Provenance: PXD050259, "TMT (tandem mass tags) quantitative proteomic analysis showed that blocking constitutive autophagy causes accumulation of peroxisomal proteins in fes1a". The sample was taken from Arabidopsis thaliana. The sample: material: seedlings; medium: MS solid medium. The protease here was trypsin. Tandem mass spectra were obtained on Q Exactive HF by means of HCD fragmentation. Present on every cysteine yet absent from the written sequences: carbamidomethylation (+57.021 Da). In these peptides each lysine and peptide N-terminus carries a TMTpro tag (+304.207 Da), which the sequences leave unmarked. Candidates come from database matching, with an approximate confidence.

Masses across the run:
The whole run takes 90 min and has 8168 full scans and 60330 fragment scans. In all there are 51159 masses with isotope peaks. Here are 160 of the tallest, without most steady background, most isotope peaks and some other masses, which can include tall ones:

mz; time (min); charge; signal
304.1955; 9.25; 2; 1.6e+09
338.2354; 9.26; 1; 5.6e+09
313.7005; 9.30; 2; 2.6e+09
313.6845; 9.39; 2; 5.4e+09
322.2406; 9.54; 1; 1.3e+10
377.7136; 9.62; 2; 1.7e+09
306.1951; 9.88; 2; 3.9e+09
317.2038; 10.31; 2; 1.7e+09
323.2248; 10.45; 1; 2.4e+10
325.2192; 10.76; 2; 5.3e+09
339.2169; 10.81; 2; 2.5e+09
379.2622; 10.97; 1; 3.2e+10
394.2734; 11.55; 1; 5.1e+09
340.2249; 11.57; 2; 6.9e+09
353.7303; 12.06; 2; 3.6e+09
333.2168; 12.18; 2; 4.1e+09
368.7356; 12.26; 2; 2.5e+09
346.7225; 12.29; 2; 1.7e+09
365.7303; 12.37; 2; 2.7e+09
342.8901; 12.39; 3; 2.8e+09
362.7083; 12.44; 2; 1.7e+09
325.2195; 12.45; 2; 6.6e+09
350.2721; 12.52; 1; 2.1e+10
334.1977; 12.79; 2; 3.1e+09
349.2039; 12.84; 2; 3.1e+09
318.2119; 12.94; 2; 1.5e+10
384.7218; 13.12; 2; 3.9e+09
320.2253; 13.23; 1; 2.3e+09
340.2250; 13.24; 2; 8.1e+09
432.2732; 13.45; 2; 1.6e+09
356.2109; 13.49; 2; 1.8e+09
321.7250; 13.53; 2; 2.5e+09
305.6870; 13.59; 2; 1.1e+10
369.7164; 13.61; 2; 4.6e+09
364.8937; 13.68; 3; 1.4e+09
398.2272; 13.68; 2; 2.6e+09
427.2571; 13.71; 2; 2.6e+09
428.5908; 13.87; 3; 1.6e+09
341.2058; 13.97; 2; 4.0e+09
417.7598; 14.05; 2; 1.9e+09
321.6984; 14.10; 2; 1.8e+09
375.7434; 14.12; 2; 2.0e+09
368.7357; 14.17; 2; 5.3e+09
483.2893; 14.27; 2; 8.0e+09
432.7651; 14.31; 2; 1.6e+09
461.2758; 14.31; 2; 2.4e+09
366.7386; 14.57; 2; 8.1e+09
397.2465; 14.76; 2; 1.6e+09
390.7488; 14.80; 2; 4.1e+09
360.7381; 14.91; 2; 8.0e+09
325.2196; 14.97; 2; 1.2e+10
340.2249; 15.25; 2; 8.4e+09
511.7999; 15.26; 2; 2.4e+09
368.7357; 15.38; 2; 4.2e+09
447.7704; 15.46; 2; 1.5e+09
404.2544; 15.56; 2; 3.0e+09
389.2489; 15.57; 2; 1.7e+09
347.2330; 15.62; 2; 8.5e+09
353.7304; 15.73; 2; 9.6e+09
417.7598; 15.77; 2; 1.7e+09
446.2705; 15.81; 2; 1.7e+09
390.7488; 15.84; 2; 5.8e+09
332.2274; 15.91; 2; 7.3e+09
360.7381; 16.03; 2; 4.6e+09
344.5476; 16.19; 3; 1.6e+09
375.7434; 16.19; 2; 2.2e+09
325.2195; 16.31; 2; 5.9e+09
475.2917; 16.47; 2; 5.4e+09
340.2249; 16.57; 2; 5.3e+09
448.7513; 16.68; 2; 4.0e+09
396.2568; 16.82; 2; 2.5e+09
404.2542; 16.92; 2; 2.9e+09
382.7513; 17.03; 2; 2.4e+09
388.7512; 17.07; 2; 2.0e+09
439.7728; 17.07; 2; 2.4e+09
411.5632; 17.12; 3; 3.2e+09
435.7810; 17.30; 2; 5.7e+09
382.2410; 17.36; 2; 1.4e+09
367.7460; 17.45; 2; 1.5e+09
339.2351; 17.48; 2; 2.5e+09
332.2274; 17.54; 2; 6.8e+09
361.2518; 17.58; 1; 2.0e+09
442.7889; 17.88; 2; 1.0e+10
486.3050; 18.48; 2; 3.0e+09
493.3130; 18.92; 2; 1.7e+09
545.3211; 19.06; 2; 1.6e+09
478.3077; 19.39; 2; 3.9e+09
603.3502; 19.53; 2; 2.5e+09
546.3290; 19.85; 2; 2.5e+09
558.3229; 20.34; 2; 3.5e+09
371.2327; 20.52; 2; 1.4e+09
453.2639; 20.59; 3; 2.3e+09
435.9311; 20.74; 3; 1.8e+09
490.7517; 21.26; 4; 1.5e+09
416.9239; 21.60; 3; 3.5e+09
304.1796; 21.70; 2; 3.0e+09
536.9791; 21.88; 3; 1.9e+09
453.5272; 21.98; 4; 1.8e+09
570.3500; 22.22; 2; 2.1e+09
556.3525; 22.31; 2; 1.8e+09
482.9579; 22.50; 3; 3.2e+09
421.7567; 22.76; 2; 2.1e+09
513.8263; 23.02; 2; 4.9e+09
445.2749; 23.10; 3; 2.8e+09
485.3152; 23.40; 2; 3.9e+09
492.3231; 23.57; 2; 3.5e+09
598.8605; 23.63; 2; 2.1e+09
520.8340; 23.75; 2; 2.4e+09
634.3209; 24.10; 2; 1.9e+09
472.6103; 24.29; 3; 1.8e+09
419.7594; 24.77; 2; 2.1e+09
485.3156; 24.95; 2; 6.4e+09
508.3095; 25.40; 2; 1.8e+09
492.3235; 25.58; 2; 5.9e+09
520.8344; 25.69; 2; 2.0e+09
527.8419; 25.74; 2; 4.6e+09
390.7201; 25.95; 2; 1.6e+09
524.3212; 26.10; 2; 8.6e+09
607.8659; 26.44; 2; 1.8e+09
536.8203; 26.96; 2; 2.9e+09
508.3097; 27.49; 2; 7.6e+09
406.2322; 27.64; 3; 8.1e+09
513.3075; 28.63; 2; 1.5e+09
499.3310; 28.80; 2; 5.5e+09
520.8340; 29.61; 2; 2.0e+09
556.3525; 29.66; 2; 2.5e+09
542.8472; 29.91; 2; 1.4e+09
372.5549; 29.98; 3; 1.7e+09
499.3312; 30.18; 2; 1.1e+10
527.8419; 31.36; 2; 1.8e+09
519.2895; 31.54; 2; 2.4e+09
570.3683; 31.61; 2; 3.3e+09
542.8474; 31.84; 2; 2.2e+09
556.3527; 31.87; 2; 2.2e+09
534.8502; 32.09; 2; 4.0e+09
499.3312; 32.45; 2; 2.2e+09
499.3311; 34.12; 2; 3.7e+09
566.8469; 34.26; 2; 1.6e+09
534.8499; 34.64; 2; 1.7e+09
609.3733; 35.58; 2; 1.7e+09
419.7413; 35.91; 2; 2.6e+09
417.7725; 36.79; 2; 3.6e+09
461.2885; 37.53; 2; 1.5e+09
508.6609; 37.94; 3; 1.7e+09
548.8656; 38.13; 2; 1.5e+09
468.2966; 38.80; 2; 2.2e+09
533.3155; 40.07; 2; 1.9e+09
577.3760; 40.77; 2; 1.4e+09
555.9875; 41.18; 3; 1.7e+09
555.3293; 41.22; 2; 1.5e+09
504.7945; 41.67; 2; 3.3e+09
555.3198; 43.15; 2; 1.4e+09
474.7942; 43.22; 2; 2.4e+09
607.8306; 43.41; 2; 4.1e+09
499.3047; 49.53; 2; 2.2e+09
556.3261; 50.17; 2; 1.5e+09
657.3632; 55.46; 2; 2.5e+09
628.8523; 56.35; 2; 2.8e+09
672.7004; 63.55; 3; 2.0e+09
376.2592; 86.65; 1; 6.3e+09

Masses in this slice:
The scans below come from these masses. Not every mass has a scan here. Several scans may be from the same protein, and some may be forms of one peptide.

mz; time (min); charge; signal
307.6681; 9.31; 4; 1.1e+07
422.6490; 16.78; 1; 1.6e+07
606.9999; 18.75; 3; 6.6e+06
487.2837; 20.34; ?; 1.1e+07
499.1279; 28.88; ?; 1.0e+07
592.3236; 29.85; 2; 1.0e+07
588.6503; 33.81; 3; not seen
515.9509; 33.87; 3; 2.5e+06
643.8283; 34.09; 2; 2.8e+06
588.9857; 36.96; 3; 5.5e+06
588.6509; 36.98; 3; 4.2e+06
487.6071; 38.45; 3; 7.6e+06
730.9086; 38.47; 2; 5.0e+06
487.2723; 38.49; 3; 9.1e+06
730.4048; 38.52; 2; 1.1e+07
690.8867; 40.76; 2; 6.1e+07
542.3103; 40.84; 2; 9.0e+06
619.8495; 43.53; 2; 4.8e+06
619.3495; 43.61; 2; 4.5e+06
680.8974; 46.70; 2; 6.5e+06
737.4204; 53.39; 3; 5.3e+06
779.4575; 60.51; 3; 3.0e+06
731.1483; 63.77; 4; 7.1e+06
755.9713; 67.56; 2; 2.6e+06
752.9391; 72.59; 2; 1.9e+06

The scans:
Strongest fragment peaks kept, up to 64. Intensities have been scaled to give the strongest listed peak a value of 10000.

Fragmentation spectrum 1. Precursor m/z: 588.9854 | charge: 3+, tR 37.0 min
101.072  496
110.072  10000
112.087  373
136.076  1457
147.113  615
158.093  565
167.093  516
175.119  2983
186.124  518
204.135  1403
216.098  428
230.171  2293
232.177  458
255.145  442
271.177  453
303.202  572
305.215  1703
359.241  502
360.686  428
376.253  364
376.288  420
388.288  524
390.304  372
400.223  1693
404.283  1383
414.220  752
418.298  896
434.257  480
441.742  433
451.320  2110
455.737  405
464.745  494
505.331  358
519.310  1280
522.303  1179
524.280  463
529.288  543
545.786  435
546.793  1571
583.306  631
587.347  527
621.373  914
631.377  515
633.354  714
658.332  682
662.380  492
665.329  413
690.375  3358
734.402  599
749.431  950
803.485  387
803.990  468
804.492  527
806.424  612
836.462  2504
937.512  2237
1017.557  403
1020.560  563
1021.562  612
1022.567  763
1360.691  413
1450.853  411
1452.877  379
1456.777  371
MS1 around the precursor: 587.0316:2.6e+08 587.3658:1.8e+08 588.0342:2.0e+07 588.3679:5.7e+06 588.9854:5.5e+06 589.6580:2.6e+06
Annotated peaks:
ion	m/z
y1 +R	175.119
y3 +AI	359.241
y4 +Y	522.303
y5 +V	621.373
y6 +Q	749.431
y7 +S	836.462
y8 +T	937.512
b1 +V	404.283
b2 +N(+0.98)	519.310
b4 +GG	633.354
b5 +G	690.375
b6²⁺ +H	414.220
b7²⁺ +T	464.745
y1-NH3	158.093
y2-NH3	271.177
b7-H2O²⁺	455.737
a1	376.288
a5	662.380
int(SQ)	216.098
imm. Q	101.072
imm. H	110.072
imm. R-NH3	112.087
imm. Y	136.076
intact tag	305.215
Best candidate: VN(+0.98)GGGHTSQVYAIR as its M+1 isotope - 0.90
Source protein: Small ribosomal subunit protein uS9z (RPS16A, Q9SK22) (or a close relative)

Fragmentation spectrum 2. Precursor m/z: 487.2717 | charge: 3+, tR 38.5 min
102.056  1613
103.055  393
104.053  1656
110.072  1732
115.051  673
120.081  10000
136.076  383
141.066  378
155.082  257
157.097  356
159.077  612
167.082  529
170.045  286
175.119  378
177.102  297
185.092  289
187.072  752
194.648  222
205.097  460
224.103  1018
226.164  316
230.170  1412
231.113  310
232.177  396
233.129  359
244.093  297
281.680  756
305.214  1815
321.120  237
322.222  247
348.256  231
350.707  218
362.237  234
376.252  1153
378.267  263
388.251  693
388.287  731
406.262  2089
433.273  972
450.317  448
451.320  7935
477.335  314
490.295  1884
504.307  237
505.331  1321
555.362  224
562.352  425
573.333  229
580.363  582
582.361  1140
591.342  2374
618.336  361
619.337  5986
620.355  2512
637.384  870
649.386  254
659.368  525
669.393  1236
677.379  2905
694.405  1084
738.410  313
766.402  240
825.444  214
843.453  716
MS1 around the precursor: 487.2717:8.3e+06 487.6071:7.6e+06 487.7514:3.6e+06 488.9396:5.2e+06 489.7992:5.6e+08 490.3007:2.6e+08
Annotated peaks:
ion	m/z
y1 +K	451.320
y1²⁺	226.164
y2 +E	580.363
y3 +G	637.384
y4 +G	694.405
b1 +A	376.252
b2 +G	433.273
b3 +G	490.295
b4 +E	619.337
b5 +F	766.402
y2-H2O	562.352
y2-H2O²⁺	281.680
y3-NH3	620.355
y4-NH3	677.379
a1	348.256
a4	591.342
a5	738.410
int(GG)	115.051
int(GE-CO)	159.077
int(FG-CO)	177.102
int(GE)	187.072
int(FG)	205.097
int(GGE)	244.093
imm. E	102.056
imm. F	120.081
intact tag	305.214
Best candidate: AGGEFGGEK - 0.99
Source protein: Small ribosomal subunit protein eS10x (RPS10C, Q9LTF2)

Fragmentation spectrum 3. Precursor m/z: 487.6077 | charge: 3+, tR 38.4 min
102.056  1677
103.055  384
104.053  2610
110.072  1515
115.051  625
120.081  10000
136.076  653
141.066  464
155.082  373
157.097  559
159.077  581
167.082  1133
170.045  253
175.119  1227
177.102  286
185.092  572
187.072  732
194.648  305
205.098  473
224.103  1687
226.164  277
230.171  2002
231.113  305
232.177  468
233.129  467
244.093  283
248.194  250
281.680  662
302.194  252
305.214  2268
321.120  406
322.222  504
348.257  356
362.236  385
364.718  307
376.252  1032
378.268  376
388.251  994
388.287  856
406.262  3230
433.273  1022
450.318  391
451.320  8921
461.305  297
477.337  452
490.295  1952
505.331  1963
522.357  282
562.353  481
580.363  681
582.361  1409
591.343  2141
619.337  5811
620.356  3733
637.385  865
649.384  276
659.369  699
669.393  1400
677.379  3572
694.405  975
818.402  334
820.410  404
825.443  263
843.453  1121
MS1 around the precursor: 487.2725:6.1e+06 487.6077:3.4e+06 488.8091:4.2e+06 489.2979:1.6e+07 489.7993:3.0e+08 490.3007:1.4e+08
Annotated peaks:
ion	m/z
y1 +K	451.320
y1²⁺	226.164
y2 +E	580.363
y3 +G	637.385
y4 +G	694.405
b1 +A	376.252
b2 +G	433.273
b3 +G	490.295
b4 +E	619.337
y2-H2O	562.353
y2-H2O²⁺	281.680
y3-NH3	620.356
y4-NH3	677.379
a1	348.257
a4	591.343
int(GG)	115.051
int(GE-CO)	159.077
int(FG-CO)	177.102
int(GE)	187.072
int(FG)	205.098
int(GGE)	244.093
imm. E	102.056
imm. F	120.081
intact tag	305.214
Best candidate: AGGEFGGEK as its M+1 isotope - 0.99
Source protein: Small ribosomal subunit protein eS10x (RPS10C, Q9LTF2)

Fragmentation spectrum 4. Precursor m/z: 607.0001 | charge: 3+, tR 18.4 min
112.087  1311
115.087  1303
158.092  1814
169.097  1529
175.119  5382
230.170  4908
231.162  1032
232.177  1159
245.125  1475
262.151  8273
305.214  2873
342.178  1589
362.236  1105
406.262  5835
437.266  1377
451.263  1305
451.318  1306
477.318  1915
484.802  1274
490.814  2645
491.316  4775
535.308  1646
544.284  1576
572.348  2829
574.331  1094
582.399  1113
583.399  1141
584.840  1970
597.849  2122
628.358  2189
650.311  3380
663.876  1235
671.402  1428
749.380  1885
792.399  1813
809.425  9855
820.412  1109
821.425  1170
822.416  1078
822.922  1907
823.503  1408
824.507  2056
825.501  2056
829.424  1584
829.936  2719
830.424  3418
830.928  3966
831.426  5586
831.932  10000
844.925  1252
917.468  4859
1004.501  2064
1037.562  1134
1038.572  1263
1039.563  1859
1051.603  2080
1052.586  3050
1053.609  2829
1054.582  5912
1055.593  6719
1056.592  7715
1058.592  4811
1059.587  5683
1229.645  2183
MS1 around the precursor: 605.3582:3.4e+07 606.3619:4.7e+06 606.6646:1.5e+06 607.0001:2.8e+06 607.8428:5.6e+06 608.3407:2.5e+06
Annotated peaks:
ion	m/z
y1 +R	175.119
y2 +S	262.151
y6	650.311
y7 +V	749.380
y8 +A	820.412
y9 +P	917.468
y10 +S	1004.501
b1²⁺ +R	231.162
b5²⁺	451.263
b7²⁺ +PA	535.308
b8²⁺ +V	584.840
b9²⁺ +S	628.358
b10²⁺ +A	663.876
y1-NH3	158.092
y2-NH3	245.125
b2-NH3	572.348
b7-H2O	1051.603
b7-NH3	1052.586
imm. R-NH3	112.087
intact tag	305.214
Best candidate: RQPQSPAVSATESR as its M+1 isotope - 0.99
Source protein: Heme-binding-like protein At3g10130, chloroplastic (At3g10130, Q9SR77)

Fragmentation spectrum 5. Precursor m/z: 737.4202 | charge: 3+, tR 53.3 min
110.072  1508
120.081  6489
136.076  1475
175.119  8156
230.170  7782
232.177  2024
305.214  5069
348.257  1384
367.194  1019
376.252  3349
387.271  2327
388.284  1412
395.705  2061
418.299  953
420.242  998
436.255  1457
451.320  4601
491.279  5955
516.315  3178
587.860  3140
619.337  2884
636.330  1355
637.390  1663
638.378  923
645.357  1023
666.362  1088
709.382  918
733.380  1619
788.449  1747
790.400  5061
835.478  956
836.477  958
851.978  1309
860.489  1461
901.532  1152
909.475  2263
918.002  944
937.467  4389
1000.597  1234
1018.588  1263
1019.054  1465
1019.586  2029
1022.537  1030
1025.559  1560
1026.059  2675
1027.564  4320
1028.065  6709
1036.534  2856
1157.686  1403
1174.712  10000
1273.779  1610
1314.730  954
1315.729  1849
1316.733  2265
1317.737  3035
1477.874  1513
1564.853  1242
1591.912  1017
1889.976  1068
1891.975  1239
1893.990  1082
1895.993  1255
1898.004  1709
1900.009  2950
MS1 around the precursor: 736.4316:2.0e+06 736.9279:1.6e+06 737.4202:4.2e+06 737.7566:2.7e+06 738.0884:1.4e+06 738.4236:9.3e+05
Annotated peaks:
ion	m/z
y1 +R	175.119
y3 +IV	387.271
y4 +E	516.315
y5 +E	645.357
y7 +PK	1174.712
y7²⁺	587.860
y8 +V	1273.779
y8²⁺	637.390
y10 +GF	1477.874
y11 +N	1591.912
y12²⁺ +Q	860.489
y13²⁺ +D	918.002
b1 +A	376.252
b2 +D	491.279
b3 +Q	619.337
b4 +N	733.380
b5 +G	790.400
b6 +F	937.467
b7 +V	1036.534
y7-NH3	1157.686
y12-NH3²⁺	851.978
a1	348.257
a6	909.475
int(PKEE)	788.449
int(PKEEI)	901.532
int(PKEEIV)	1000.597
imm. F	120.081
intact tag	305.214
Best candidate: ADQNGFVPKEEIVR - 0.99
Source protein: UDP-glycosyltransferase 74D1 (UGT74D1, Q9SKC5)

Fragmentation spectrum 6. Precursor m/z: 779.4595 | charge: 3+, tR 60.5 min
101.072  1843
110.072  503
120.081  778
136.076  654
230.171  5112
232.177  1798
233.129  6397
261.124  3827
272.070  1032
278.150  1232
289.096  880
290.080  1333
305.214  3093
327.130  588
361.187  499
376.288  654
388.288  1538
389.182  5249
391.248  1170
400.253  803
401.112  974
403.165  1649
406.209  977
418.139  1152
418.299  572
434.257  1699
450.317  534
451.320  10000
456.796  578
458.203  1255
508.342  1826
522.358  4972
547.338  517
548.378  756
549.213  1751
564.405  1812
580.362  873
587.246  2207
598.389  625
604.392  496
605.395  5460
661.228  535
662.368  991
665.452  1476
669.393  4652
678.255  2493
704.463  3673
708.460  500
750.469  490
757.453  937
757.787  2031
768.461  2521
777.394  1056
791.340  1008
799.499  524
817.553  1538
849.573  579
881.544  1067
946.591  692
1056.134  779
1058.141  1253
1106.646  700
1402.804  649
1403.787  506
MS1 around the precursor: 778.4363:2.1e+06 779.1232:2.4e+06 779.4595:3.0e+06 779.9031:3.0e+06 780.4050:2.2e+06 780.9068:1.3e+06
Annotated peaks: nothing assigned
Best candidate: not identified

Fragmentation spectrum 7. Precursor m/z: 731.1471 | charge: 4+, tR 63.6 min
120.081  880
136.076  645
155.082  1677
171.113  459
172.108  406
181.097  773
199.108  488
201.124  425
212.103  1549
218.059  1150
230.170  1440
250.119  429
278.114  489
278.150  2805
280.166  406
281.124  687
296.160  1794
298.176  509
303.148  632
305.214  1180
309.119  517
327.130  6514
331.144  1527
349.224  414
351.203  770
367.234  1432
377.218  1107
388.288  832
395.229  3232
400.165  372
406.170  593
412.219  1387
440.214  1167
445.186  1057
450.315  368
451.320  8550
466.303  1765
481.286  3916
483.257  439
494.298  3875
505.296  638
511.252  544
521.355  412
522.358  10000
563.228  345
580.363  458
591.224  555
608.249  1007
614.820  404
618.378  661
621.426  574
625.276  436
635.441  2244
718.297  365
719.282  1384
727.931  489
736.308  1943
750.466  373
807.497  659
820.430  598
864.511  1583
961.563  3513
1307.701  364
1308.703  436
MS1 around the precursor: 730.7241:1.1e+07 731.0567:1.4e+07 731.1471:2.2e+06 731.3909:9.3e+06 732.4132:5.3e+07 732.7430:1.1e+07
Annotated peaks:
ion	m/z
y1 +K	451.320
y2 +A	522.358
y3 +V	621.426
b2 +EA	505.296
b3 +L	618.378
b5 +SD	820.430
imm. F	120.081
intact tag	305.214
Best candidate: EALSDGGNSDKNIDEFVAK - 0.90
Source protein: UDP-glycosyltransferase 74D1 (UGT74D1, Q9SKC5)

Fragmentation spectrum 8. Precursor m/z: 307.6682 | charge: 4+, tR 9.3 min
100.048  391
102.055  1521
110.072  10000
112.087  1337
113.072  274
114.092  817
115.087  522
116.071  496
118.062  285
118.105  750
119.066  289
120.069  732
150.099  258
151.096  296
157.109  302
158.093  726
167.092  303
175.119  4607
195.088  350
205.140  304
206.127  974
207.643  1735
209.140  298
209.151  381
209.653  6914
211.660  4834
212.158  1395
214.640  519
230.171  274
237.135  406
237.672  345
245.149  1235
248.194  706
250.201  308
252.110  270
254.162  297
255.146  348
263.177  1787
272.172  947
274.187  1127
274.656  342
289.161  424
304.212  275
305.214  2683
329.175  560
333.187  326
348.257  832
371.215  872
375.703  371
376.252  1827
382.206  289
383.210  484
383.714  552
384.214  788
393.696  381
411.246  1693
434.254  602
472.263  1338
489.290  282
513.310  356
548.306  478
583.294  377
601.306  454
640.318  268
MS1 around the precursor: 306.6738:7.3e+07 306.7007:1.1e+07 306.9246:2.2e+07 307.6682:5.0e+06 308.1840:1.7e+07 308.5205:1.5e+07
Annotated peaks:
ion	m/z
y1 +R	175.119
y2 +P	272.172
y3²⁺ +R	214.640
y6²⁺ +GGD	329.175
y7²⁺ +E	393.696
y1-H2O	157.109
y1-NH3	158.093
y2-H2O	254.162
y2-NH3	255.146
y3-NH3	411.246
y3-NH3²⁺	206.127
y5-NH3	583.294
y6-NH3	640.318
imm. E	102.055
imm. H	110.072
imm. R-NH3	112.087
intact tag	305.214
Best candidate: HEGGDRPR - 0.99
Source protein: Small ribosomal subunit protein eS10x (RPS10C, Q9LTF2)

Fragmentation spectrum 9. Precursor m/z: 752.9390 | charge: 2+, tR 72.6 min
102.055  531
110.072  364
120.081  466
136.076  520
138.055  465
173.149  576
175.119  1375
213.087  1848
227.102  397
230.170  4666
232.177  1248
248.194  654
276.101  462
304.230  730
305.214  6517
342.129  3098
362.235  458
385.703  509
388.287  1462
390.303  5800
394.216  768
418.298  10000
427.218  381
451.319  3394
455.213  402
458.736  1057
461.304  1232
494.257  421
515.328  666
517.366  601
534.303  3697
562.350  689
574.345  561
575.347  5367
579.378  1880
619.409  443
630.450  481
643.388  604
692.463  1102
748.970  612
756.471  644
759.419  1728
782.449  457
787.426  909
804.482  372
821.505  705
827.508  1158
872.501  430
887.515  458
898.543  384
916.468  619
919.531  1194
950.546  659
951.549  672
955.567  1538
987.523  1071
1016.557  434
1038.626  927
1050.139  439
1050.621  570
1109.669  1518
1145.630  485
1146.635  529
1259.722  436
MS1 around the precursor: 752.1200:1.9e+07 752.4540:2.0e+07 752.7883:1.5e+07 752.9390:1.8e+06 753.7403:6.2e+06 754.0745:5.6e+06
Annotated peaks:
ion	m/z
y1 +R	175.119
y4 +PYV	534.303
b1 +I	418.298
b2 +V	517.366
b3 +L	630.450
b7-H2O	1050.621
a1	390.303
int(PED)	342.129
int(LPED)	455.213
imm. E	102.055
imm. Y	136.076
intact tag	305.214
Best candidate: IVLPEDPYVR - 0.40
Source protein: Small ribosomal subunit protein mS23 (Q8LC77), if the peptide is right

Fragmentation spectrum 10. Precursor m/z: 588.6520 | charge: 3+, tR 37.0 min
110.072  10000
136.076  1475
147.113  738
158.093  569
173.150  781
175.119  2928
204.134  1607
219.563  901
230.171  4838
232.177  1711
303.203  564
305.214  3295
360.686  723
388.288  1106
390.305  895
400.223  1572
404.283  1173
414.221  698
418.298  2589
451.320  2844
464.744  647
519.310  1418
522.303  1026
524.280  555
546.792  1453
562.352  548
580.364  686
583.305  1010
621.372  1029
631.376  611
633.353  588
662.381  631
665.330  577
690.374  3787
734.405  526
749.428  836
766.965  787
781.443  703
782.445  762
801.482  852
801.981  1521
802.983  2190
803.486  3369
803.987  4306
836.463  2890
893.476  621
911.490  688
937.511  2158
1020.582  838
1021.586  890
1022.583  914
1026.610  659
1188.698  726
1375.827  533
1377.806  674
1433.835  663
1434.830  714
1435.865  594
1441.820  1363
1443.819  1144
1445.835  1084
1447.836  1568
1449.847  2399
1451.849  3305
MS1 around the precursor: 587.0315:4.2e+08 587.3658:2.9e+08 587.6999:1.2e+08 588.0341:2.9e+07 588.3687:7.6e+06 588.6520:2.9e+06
Annotated peaks:
ion	m/z
y1 +R	175.119
y4 +YAI	522.303
y5 +V	621.372
y6 +Q	749.428
y7 +S	836.463
y8 +T	937.511
b1 +V	404.283
b2 +N(+0.98)	519.310
b4 +GG	633.353
b5 +G	690.374
b6²⁺ +H	414.221
b7²⁺ +T	464.744
y1-NH3	158.093
a5	662.381
imm. H	110.072
imm. Y	136.076
intact tag	305.214
Best candidate: VN(+0.98)GGGHTSQVYAIR - 0.99
Source protein: Small ribosomal subunit protein uS9z (RPS16A, Q9SK22) (or a close relative)

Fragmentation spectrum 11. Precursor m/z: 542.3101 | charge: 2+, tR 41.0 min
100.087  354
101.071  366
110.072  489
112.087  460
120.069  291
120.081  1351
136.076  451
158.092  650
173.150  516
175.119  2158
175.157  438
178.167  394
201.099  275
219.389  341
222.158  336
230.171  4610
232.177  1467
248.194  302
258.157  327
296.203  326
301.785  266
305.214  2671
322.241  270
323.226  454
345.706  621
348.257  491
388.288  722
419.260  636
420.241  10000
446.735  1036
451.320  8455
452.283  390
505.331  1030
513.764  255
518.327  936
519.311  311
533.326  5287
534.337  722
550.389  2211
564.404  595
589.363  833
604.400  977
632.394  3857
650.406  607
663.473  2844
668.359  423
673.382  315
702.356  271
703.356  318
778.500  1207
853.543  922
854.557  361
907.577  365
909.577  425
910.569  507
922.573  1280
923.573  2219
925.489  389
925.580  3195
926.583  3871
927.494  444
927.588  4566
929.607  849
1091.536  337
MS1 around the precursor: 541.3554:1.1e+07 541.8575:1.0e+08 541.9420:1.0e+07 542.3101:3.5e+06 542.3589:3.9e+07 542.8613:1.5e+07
Annotated peaks: nothing assigned
Best candidate: unknown

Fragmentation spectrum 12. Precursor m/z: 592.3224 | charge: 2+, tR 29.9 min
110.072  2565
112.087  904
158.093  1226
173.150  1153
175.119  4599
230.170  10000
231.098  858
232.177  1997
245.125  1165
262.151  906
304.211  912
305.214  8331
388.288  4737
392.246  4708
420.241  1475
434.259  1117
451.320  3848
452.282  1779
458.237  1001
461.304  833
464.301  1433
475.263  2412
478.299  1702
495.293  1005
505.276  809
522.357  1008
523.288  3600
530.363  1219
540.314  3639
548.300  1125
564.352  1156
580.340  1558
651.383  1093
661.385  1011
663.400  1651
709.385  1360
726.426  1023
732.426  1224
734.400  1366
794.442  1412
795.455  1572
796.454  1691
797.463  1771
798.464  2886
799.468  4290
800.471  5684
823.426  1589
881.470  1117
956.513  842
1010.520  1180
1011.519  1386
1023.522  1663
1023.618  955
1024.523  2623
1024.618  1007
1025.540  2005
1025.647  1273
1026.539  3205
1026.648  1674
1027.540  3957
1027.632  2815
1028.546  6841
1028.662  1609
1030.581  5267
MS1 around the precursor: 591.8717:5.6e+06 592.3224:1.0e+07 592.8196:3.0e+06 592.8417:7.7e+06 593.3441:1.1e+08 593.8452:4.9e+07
Annotated peaks:
ion	m/z
y1 +R	175.119
y2 +S	262.151
y4 +NV	475.263
b1 +F	452.282
b2 +Q	580.340
b3 +E	709.385
b4 +N	823.426
y1-NH3	158.093
y2-NH3	245.125
y4-NH3	458.237
imm. R-NH3	112.087
intact tag	305.214
Best candidate: FQENVSR - 0.90
Source protein: UDP-glycosyltransferase 74D1 (UGT74D1, Q9SKC5)

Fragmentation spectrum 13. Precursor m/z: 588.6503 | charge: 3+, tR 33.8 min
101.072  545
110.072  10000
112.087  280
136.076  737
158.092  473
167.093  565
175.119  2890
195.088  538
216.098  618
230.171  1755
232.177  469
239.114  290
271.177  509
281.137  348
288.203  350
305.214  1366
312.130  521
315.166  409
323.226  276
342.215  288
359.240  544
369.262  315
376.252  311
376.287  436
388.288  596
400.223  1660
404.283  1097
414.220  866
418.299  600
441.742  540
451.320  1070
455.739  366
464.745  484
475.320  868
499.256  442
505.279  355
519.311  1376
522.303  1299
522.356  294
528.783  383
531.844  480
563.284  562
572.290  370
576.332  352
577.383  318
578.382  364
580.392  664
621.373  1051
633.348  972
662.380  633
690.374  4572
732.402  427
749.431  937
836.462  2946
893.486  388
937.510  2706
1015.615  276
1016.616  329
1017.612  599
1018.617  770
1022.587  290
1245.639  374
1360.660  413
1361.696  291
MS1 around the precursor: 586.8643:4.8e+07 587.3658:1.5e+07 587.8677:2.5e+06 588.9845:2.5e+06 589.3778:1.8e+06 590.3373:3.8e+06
The same precursor as scan 10, but 3 min earlier. Recurring here: scan 10's b6²⁺, b7²⁺, y1, y4, y5, y6, y7 and y8.
Annotated peaks:
ion	m/z
y1 +R	175.119
y2 +I	288.203
y3 +A	359.240
y4 +Y	522.303
y5 +V	621.373
y6 +Q	749.431
y7 +S	836.462
y8 +T	937.510
y12	1245.639
y13 +N(+0.98)	1360.660
b1 +V	404.283
b2 +N(+0.98)	519.311
b3 +G	576.332
b4 +G	633.348
b5 +G	690.374
b6²⁺ +H	414.220
b7²⁺ +T	464.745
b9²⁺ +SQ	572.290
y1-NH3	158.092
y2-NH3	271.177
y3-NH3	342.215
y4-NH3	505.279
y6-NH3	732.402
y9-H2O²⁺	528.783
b7-H2O²⁺	455.739
b8-H2O²⁺	499.256
b9-H2O²⁺	563.284
a1	376.287
a5	662.380
int(GH-CO)	167.093
int(GH)	195.088
int(SQ)	216.098
int(HT)	239.114
int(SQV)	315.166
imm. Q	101.072
imm. H	110.072
imm. R-NH3	112.087
imm. Y	136.076
intact tag	305.214
Best candidate: VN(+0.98)GGGHTSQVYAIR - 0.99
Source protein: Small ribosomal subunit protein uS9z (RPS16A, Q9SK22) (or a close relative)

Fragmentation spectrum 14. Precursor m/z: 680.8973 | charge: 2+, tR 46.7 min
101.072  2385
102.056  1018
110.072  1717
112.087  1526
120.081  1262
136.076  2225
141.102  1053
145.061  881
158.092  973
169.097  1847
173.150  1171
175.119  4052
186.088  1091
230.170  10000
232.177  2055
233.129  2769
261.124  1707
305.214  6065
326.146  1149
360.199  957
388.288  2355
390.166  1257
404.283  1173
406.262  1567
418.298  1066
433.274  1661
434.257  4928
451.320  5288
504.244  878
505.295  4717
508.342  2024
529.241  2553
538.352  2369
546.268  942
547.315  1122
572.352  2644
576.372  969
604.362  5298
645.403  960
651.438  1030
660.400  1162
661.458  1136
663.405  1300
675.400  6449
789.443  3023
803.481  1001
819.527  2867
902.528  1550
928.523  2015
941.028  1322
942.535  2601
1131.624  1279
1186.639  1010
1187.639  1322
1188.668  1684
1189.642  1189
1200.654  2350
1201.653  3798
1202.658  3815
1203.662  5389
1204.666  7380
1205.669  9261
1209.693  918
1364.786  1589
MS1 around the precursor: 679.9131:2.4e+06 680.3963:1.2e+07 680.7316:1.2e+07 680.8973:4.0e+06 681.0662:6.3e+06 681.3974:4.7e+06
Annotated peaks:
ion	m/z
y1 +R	175.119
y3 +GQ	360.199
y5 +LV	572.352
y9	928.523
b1 +Q	433.274
b3 +GG	547.315
b4 +L	660.400
b5 +E	789.443
b6 +L	902.528
y1-NH3	158.092
imm. Q	101.072
imm. E	102.056
imm. R-NH3	112.087
intact tag	305.214
Best candidate: QGGLELVGQR - 0.90
Source protein: Scarecrow-like protein 5 (SCL5, Q8H125)
Likely co-fragmented peptide: EAVAPYERPALSK (3+), giving y1 451.320, b2 505.295, y2 538.352, b3 604.362, y3 651.438, b4 675.400, y5 819.527, y9 1364.786

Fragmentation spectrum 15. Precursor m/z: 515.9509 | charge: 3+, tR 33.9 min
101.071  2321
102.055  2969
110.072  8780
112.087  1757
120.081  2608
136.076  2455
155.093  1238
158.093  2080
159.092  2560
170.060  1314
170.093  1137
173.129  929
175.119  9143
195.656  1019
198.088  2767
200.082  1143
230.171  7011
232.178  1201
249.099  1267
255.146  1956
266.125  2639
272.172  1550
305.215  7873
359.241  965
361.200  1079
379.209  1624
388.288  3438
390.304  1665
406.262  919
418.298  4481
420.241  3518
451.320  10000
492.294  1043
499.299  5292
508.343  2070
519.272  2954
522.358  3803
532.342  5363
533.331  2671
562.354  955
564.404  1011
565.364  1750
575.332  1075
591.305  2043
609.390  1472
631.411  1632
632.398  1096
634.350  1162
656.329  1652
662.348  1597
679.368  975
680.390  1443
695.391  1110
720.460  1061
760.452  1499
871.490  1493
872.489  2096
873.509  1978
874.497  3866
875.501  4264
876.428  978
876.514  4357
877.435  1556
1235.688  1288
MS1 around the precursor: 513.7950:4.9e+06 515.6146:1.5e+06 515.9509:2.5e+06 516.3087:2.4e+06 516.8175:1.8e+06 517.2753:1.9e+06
Annotated peaks:
ion	m/z
y1 +R	175.119
y3 +LA	359.241
y4 +C	519.272
y5 +H	656.329
b1 +I	418.298
b2 +N	532.342
b3 +V	631.411
b4 +E	760.452
y1-NH3	158.093
b5-NH3	871.490
a1	390.304
imm. Q	101.071
imm. E	102.055
imm. H	110.072
imm. R-NH3	112.087
intact tag	305.215
b5-NH3 13C	872.489
Best candidate: INVEQHCLAR as its M+2 isotope - 0.99
Source protein: Scarecrow-like protein 5 (SCL5, Q8H125) (or a close relative)

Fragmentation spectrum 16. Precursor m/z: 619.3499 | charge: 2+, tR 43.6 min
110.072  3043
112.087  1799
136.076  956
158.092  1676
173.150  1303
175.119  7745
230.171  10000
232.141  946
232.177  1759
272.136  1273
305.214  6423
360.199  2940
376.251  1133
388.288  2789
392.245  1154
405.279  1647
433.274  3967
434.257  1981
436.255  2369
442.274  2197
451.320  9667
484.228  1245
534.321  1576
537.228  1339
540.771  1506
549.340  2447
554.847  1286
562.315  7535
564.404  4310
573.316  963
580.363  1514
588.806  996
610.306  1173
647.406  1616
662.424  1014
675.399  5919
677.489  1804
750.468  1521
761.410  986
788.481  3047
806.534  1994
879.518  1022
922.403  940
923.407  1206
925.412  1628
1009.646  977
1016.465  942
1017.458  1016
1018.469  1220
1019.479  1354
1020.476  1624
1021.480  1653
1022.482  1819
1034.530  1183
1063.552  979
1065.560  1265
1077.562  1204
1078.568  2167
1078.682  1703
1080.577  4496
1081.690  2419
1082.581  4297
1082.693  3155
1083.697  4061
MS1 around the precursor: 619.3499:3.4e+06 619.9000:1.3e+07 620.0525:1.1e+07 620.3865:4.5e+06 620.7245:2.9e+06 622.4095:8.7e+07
Annotated peaks:
ion	m/z
y1 +R	175.119
y3 +AN	360.199
b1 +M	436.255
b2 +I	549.340
b3 +I	662.424
y1-NH3	158.092
y2-NH3	272.136
imm. R-NH3	112.087
intact tag	305.214
Best candidate: MIISEANR - 0.90
Source protein: Small ribosomal subunit protein eS10x (RPS10C, Q9LTF2)

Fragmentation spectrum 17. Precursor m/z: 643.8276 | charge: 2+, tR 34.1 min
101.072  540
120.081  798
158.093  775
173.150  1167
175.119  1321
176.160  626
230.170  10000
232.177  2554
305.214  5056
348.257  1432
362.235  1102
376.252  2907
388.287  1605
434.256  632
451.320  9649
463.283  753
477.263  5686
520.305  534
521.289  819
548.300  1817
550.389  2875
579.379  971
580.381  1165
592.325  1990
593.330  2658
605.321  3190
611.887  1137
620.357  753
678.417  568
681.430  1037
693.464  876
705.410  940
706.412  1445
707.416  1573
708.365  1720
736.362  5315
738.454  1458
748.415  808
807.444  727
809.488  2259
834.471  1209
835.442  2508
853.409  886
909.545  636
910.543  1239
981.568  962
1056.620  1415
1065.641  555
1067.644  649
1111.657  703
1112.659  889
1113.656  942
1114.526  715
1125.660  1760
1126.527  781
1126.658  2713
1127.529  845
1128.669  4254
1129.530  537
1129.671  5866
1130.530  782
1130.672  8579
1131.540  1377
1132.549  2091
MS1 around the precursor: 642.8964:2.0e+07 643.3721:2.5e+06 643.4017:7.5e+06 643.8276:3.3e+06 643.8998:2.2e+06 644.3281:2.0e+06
Annotated peaks:
ion	m/z
y1 +R	175.119
b1 +E	434.256
b2 +S	521.289
b3 +V	620.357
b4 +Q	748.415
y1-NH3	158.093
imm. Q	101.072
imm. F	120.081
intact tag	305.214
Best candidate: ESVQCFGR - 0.90
Source protein: Small ribosomal subunit protein uS9z (RPS16A, Q9SK22) (or a close relative)

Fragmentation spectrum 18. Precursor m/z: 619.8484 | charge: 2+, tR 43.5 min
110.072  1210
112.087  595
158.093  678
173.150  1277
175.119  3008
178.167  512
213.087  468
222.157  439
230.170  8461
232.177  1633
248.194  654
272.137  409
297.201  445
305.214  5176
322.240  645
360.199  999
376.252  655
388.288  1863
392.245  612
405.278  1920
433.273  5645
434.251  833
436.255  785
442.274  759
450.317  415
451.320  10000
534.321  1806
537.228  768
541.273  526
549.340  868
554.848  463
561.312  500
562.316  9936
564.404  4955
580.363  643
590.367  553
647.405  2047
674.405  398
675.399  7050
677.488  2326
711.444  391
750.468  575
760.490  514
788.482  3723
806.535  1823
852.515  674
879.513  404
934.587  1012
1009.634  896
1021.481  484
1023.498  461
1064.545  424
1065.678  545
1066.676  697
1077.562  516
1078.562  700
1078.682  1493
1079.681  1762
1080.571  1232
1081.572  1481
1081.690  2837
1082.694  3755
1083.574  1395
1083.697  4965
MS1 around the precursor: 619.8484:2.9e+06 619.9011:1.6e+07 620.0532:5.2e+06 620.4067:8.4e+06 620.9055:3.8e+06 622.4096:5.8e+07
Annotated peaks:
ion	m/z
y1 +R	175.119
y3 +AN	360.199
b1 +M	436.255
b2 +I	549.340
y1-NH3	158.093
y2-NH3	272.137
imm. R-NH3	112.087
intact tag	305.214
Best candidate: MIISEANR as its M+1 isotope - 0.40
Source protein: Small ribosomal subunit protein eS10x (RPS10C, Q9LTF2), if the peptide is right

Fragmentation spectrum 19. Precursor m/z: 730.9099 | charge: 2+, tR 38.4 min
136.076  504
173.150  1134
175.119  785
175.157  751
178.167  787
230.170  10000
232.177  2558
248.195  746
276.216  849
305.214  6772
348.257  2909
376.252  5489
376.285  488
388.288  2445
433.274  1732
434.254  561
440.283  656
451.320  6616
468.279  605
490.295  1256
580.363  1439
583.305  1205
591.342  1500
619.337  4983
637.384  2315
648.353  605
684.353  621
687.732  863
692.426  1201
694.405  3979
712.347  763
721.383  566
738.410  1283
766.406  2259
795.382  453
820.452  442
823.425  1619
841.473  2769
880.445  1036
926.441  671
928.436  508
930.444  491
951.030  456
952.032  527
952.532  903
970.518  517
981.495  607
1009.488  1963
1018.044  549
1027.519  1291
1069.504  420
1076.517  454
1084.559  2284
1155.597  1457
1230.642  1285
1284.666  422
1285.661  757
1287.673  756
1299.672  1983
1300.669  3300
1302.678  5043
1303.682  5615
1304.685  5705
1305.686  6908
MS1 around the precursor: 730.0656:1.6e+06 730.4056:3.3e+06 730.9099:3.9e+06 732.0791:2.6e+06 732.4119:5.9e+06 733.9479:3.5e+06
Annotated peaks:
ion	m/z
y1 +K	451.320
y2 +E	580.363
y3 +G	637.384
y4 +G	694.405
y5 +F	841.473
y6 +E	970.518
y8 +GG	1084.559
b1 +A	376.252
b2 +G	433.274
b3 +G	490.295
b4 +E	619.337
b5 +F	766.406
b6 +G	823.425
b7 +G	880.445
b8 +E	1009.488
a1	348.257
a4	591.342
a5	738.410
a8	981.495
intact tag	305.214
Best candidate: AGGEFGGEK as its M+1 isotope - 0.99
Source protein: Small ribosomal subunit protein eS10x (RPS10C, Q9LTF2)

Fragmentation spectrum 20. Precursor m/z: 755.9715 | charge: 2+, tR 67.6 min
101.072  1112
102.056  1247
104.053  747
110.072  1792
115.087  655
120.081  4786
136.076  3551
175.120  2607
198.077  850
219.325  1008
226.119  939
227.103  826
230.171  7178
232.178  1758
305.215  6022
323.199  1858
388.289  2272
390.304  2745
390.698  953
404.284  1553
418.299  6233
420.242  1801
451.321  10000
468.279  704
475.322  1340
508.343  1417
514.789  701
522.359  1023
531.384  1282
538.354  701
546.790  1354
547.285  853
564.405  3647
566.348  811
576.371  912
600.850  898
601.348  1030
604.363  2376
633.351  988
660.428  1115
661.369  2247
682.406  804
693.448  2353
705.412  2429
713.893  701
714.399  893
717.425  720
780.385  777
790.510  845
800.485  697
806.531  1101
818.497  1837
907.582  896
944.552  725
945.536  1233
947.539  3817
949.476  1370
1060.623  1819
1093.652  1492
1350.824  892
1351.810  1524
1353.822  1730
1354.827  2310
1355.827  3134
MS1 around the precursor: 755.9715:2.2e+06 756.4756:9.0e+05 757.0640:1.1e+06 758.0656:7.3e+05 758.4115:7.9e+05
Annotated peaks:
ion	m/z
y1 +K	451.321
y2 +L	564.405
y3 +E	693.448
y4 +L	806.531
y5 +T	907.582
y7 +GE	1093.652
b1 +L	418.299
b2 +G	475.322
b3 +E	604.363
b4 +T	705.412
b5 +L	818.497
b6 +E	947.539
b7 +L	1060.623
b5-H2O	800.485
a1	390.304
a3	576.371
imm. E	102.056
intact tag	305.215
Best candidate: LGETLELK - 0.95 or LGETIELK - 0.05
Source protein: Transportin-1 (AT9943_LOCUS6910, A0A7G2E6S5)

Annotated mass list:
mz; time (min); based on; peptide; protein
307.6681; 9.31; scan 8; HEGGDRPR; RPS10C
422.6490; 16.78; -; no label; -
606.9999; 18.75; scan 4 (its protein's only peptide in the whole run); RQPQSPAVSATESR as its M+1 isotope; At3g10130 (rests on one peptide)
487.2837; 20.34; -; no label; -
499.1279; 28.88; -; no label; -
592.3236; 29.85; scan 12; FQENVSR; UGT74D1
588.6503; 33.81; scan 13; VN(+0.98)GGGHTSQVYAIR; RPS16A (or a close relative)
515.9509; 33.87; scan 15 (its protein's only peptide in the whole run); INVEQHCLAR as its M+2 isotope; SCL5 (or a close relative) (rests on one peptide)
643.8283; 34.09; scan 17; ESVQCFGR; RPS16A (or a close relative)
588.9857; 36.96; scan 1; VN(+0.98)GGGHTSQVYAIR as its M+1 isotope; RPS16A (or a close relative)
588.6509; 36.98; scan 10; VN(+0.98)GGGHTSQVYAIR; RPS16A (or a close relative)
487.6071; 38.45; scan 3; AGGEFGGEK as its M+1 isotope; RPS10C
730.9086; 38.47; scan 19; AGGEFGGEK as its M+1 isotope; RPS10C
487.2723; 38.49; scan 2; AGGEFGGEK; RPS10C
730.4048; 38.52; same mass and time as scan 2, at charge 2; AGGEFGGEK; RPS10C
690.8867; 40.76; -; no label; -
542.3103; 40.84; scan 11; no label; -
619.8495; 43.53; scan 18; MIISEANR as its M+1 isotope (only a guess); RPS10C, if the peptide is right
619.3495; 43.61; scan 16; MIISEANR; RPS10C
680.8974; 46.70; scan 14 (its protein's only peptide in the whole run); QGGLELVGQR; SCL5 (rests on one peptide)
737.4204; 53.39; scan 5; ADQNGFVPKEEIVR; UGT74D1
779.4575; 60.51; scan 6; no label; -
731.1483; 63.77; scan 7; EALSDGGNSDKNIDEFVAK; UGT74D1
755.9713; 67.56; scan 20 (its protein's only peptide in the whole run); LGETLELK; Transportin-1 (A0A7G2E6S5) (rests on one peptide)
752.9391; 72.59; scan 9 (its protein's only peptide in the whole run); IVLPEDPYVR (only a guess); Small ribosomal subunit protein mS23 (Q8LC77), if the peptide is right (rests on one peptide)

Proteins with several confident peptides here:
- Scans 1, 10, 13 and 17: 2 peptides of Small ribosomal subunit protein uS9z (RPS16A, Q9SK22). These scans cover residues 8-15 and 72-85 of its 146 residues. Each could also come from a close relative.
- Scans 2, 3, 8, 16 and 19: 3 peptides of Small ribosomal subunit protein eS10x (RPS10C, Q9LTF2). These scans cover residues 1-8, 115-122 and 135-143 of its 179 residues. Scan 18 may belong here too.
- Scans 5, 7 and 12: 3 peptides of UDP-glycosyltransferase 74D1 (UGT74D1, Q9SKC5). These scans cover residues 89-95, 393-406 and 435-453 of its 456 residues.
- Scans 14 and 15: 2 peptides of Scarecrow-like protein 5 (SCL5, Q8H125). These scans cover residues 380-389 and 507-516 of its 597 residues. 1 of the peptides could also come from a close relative.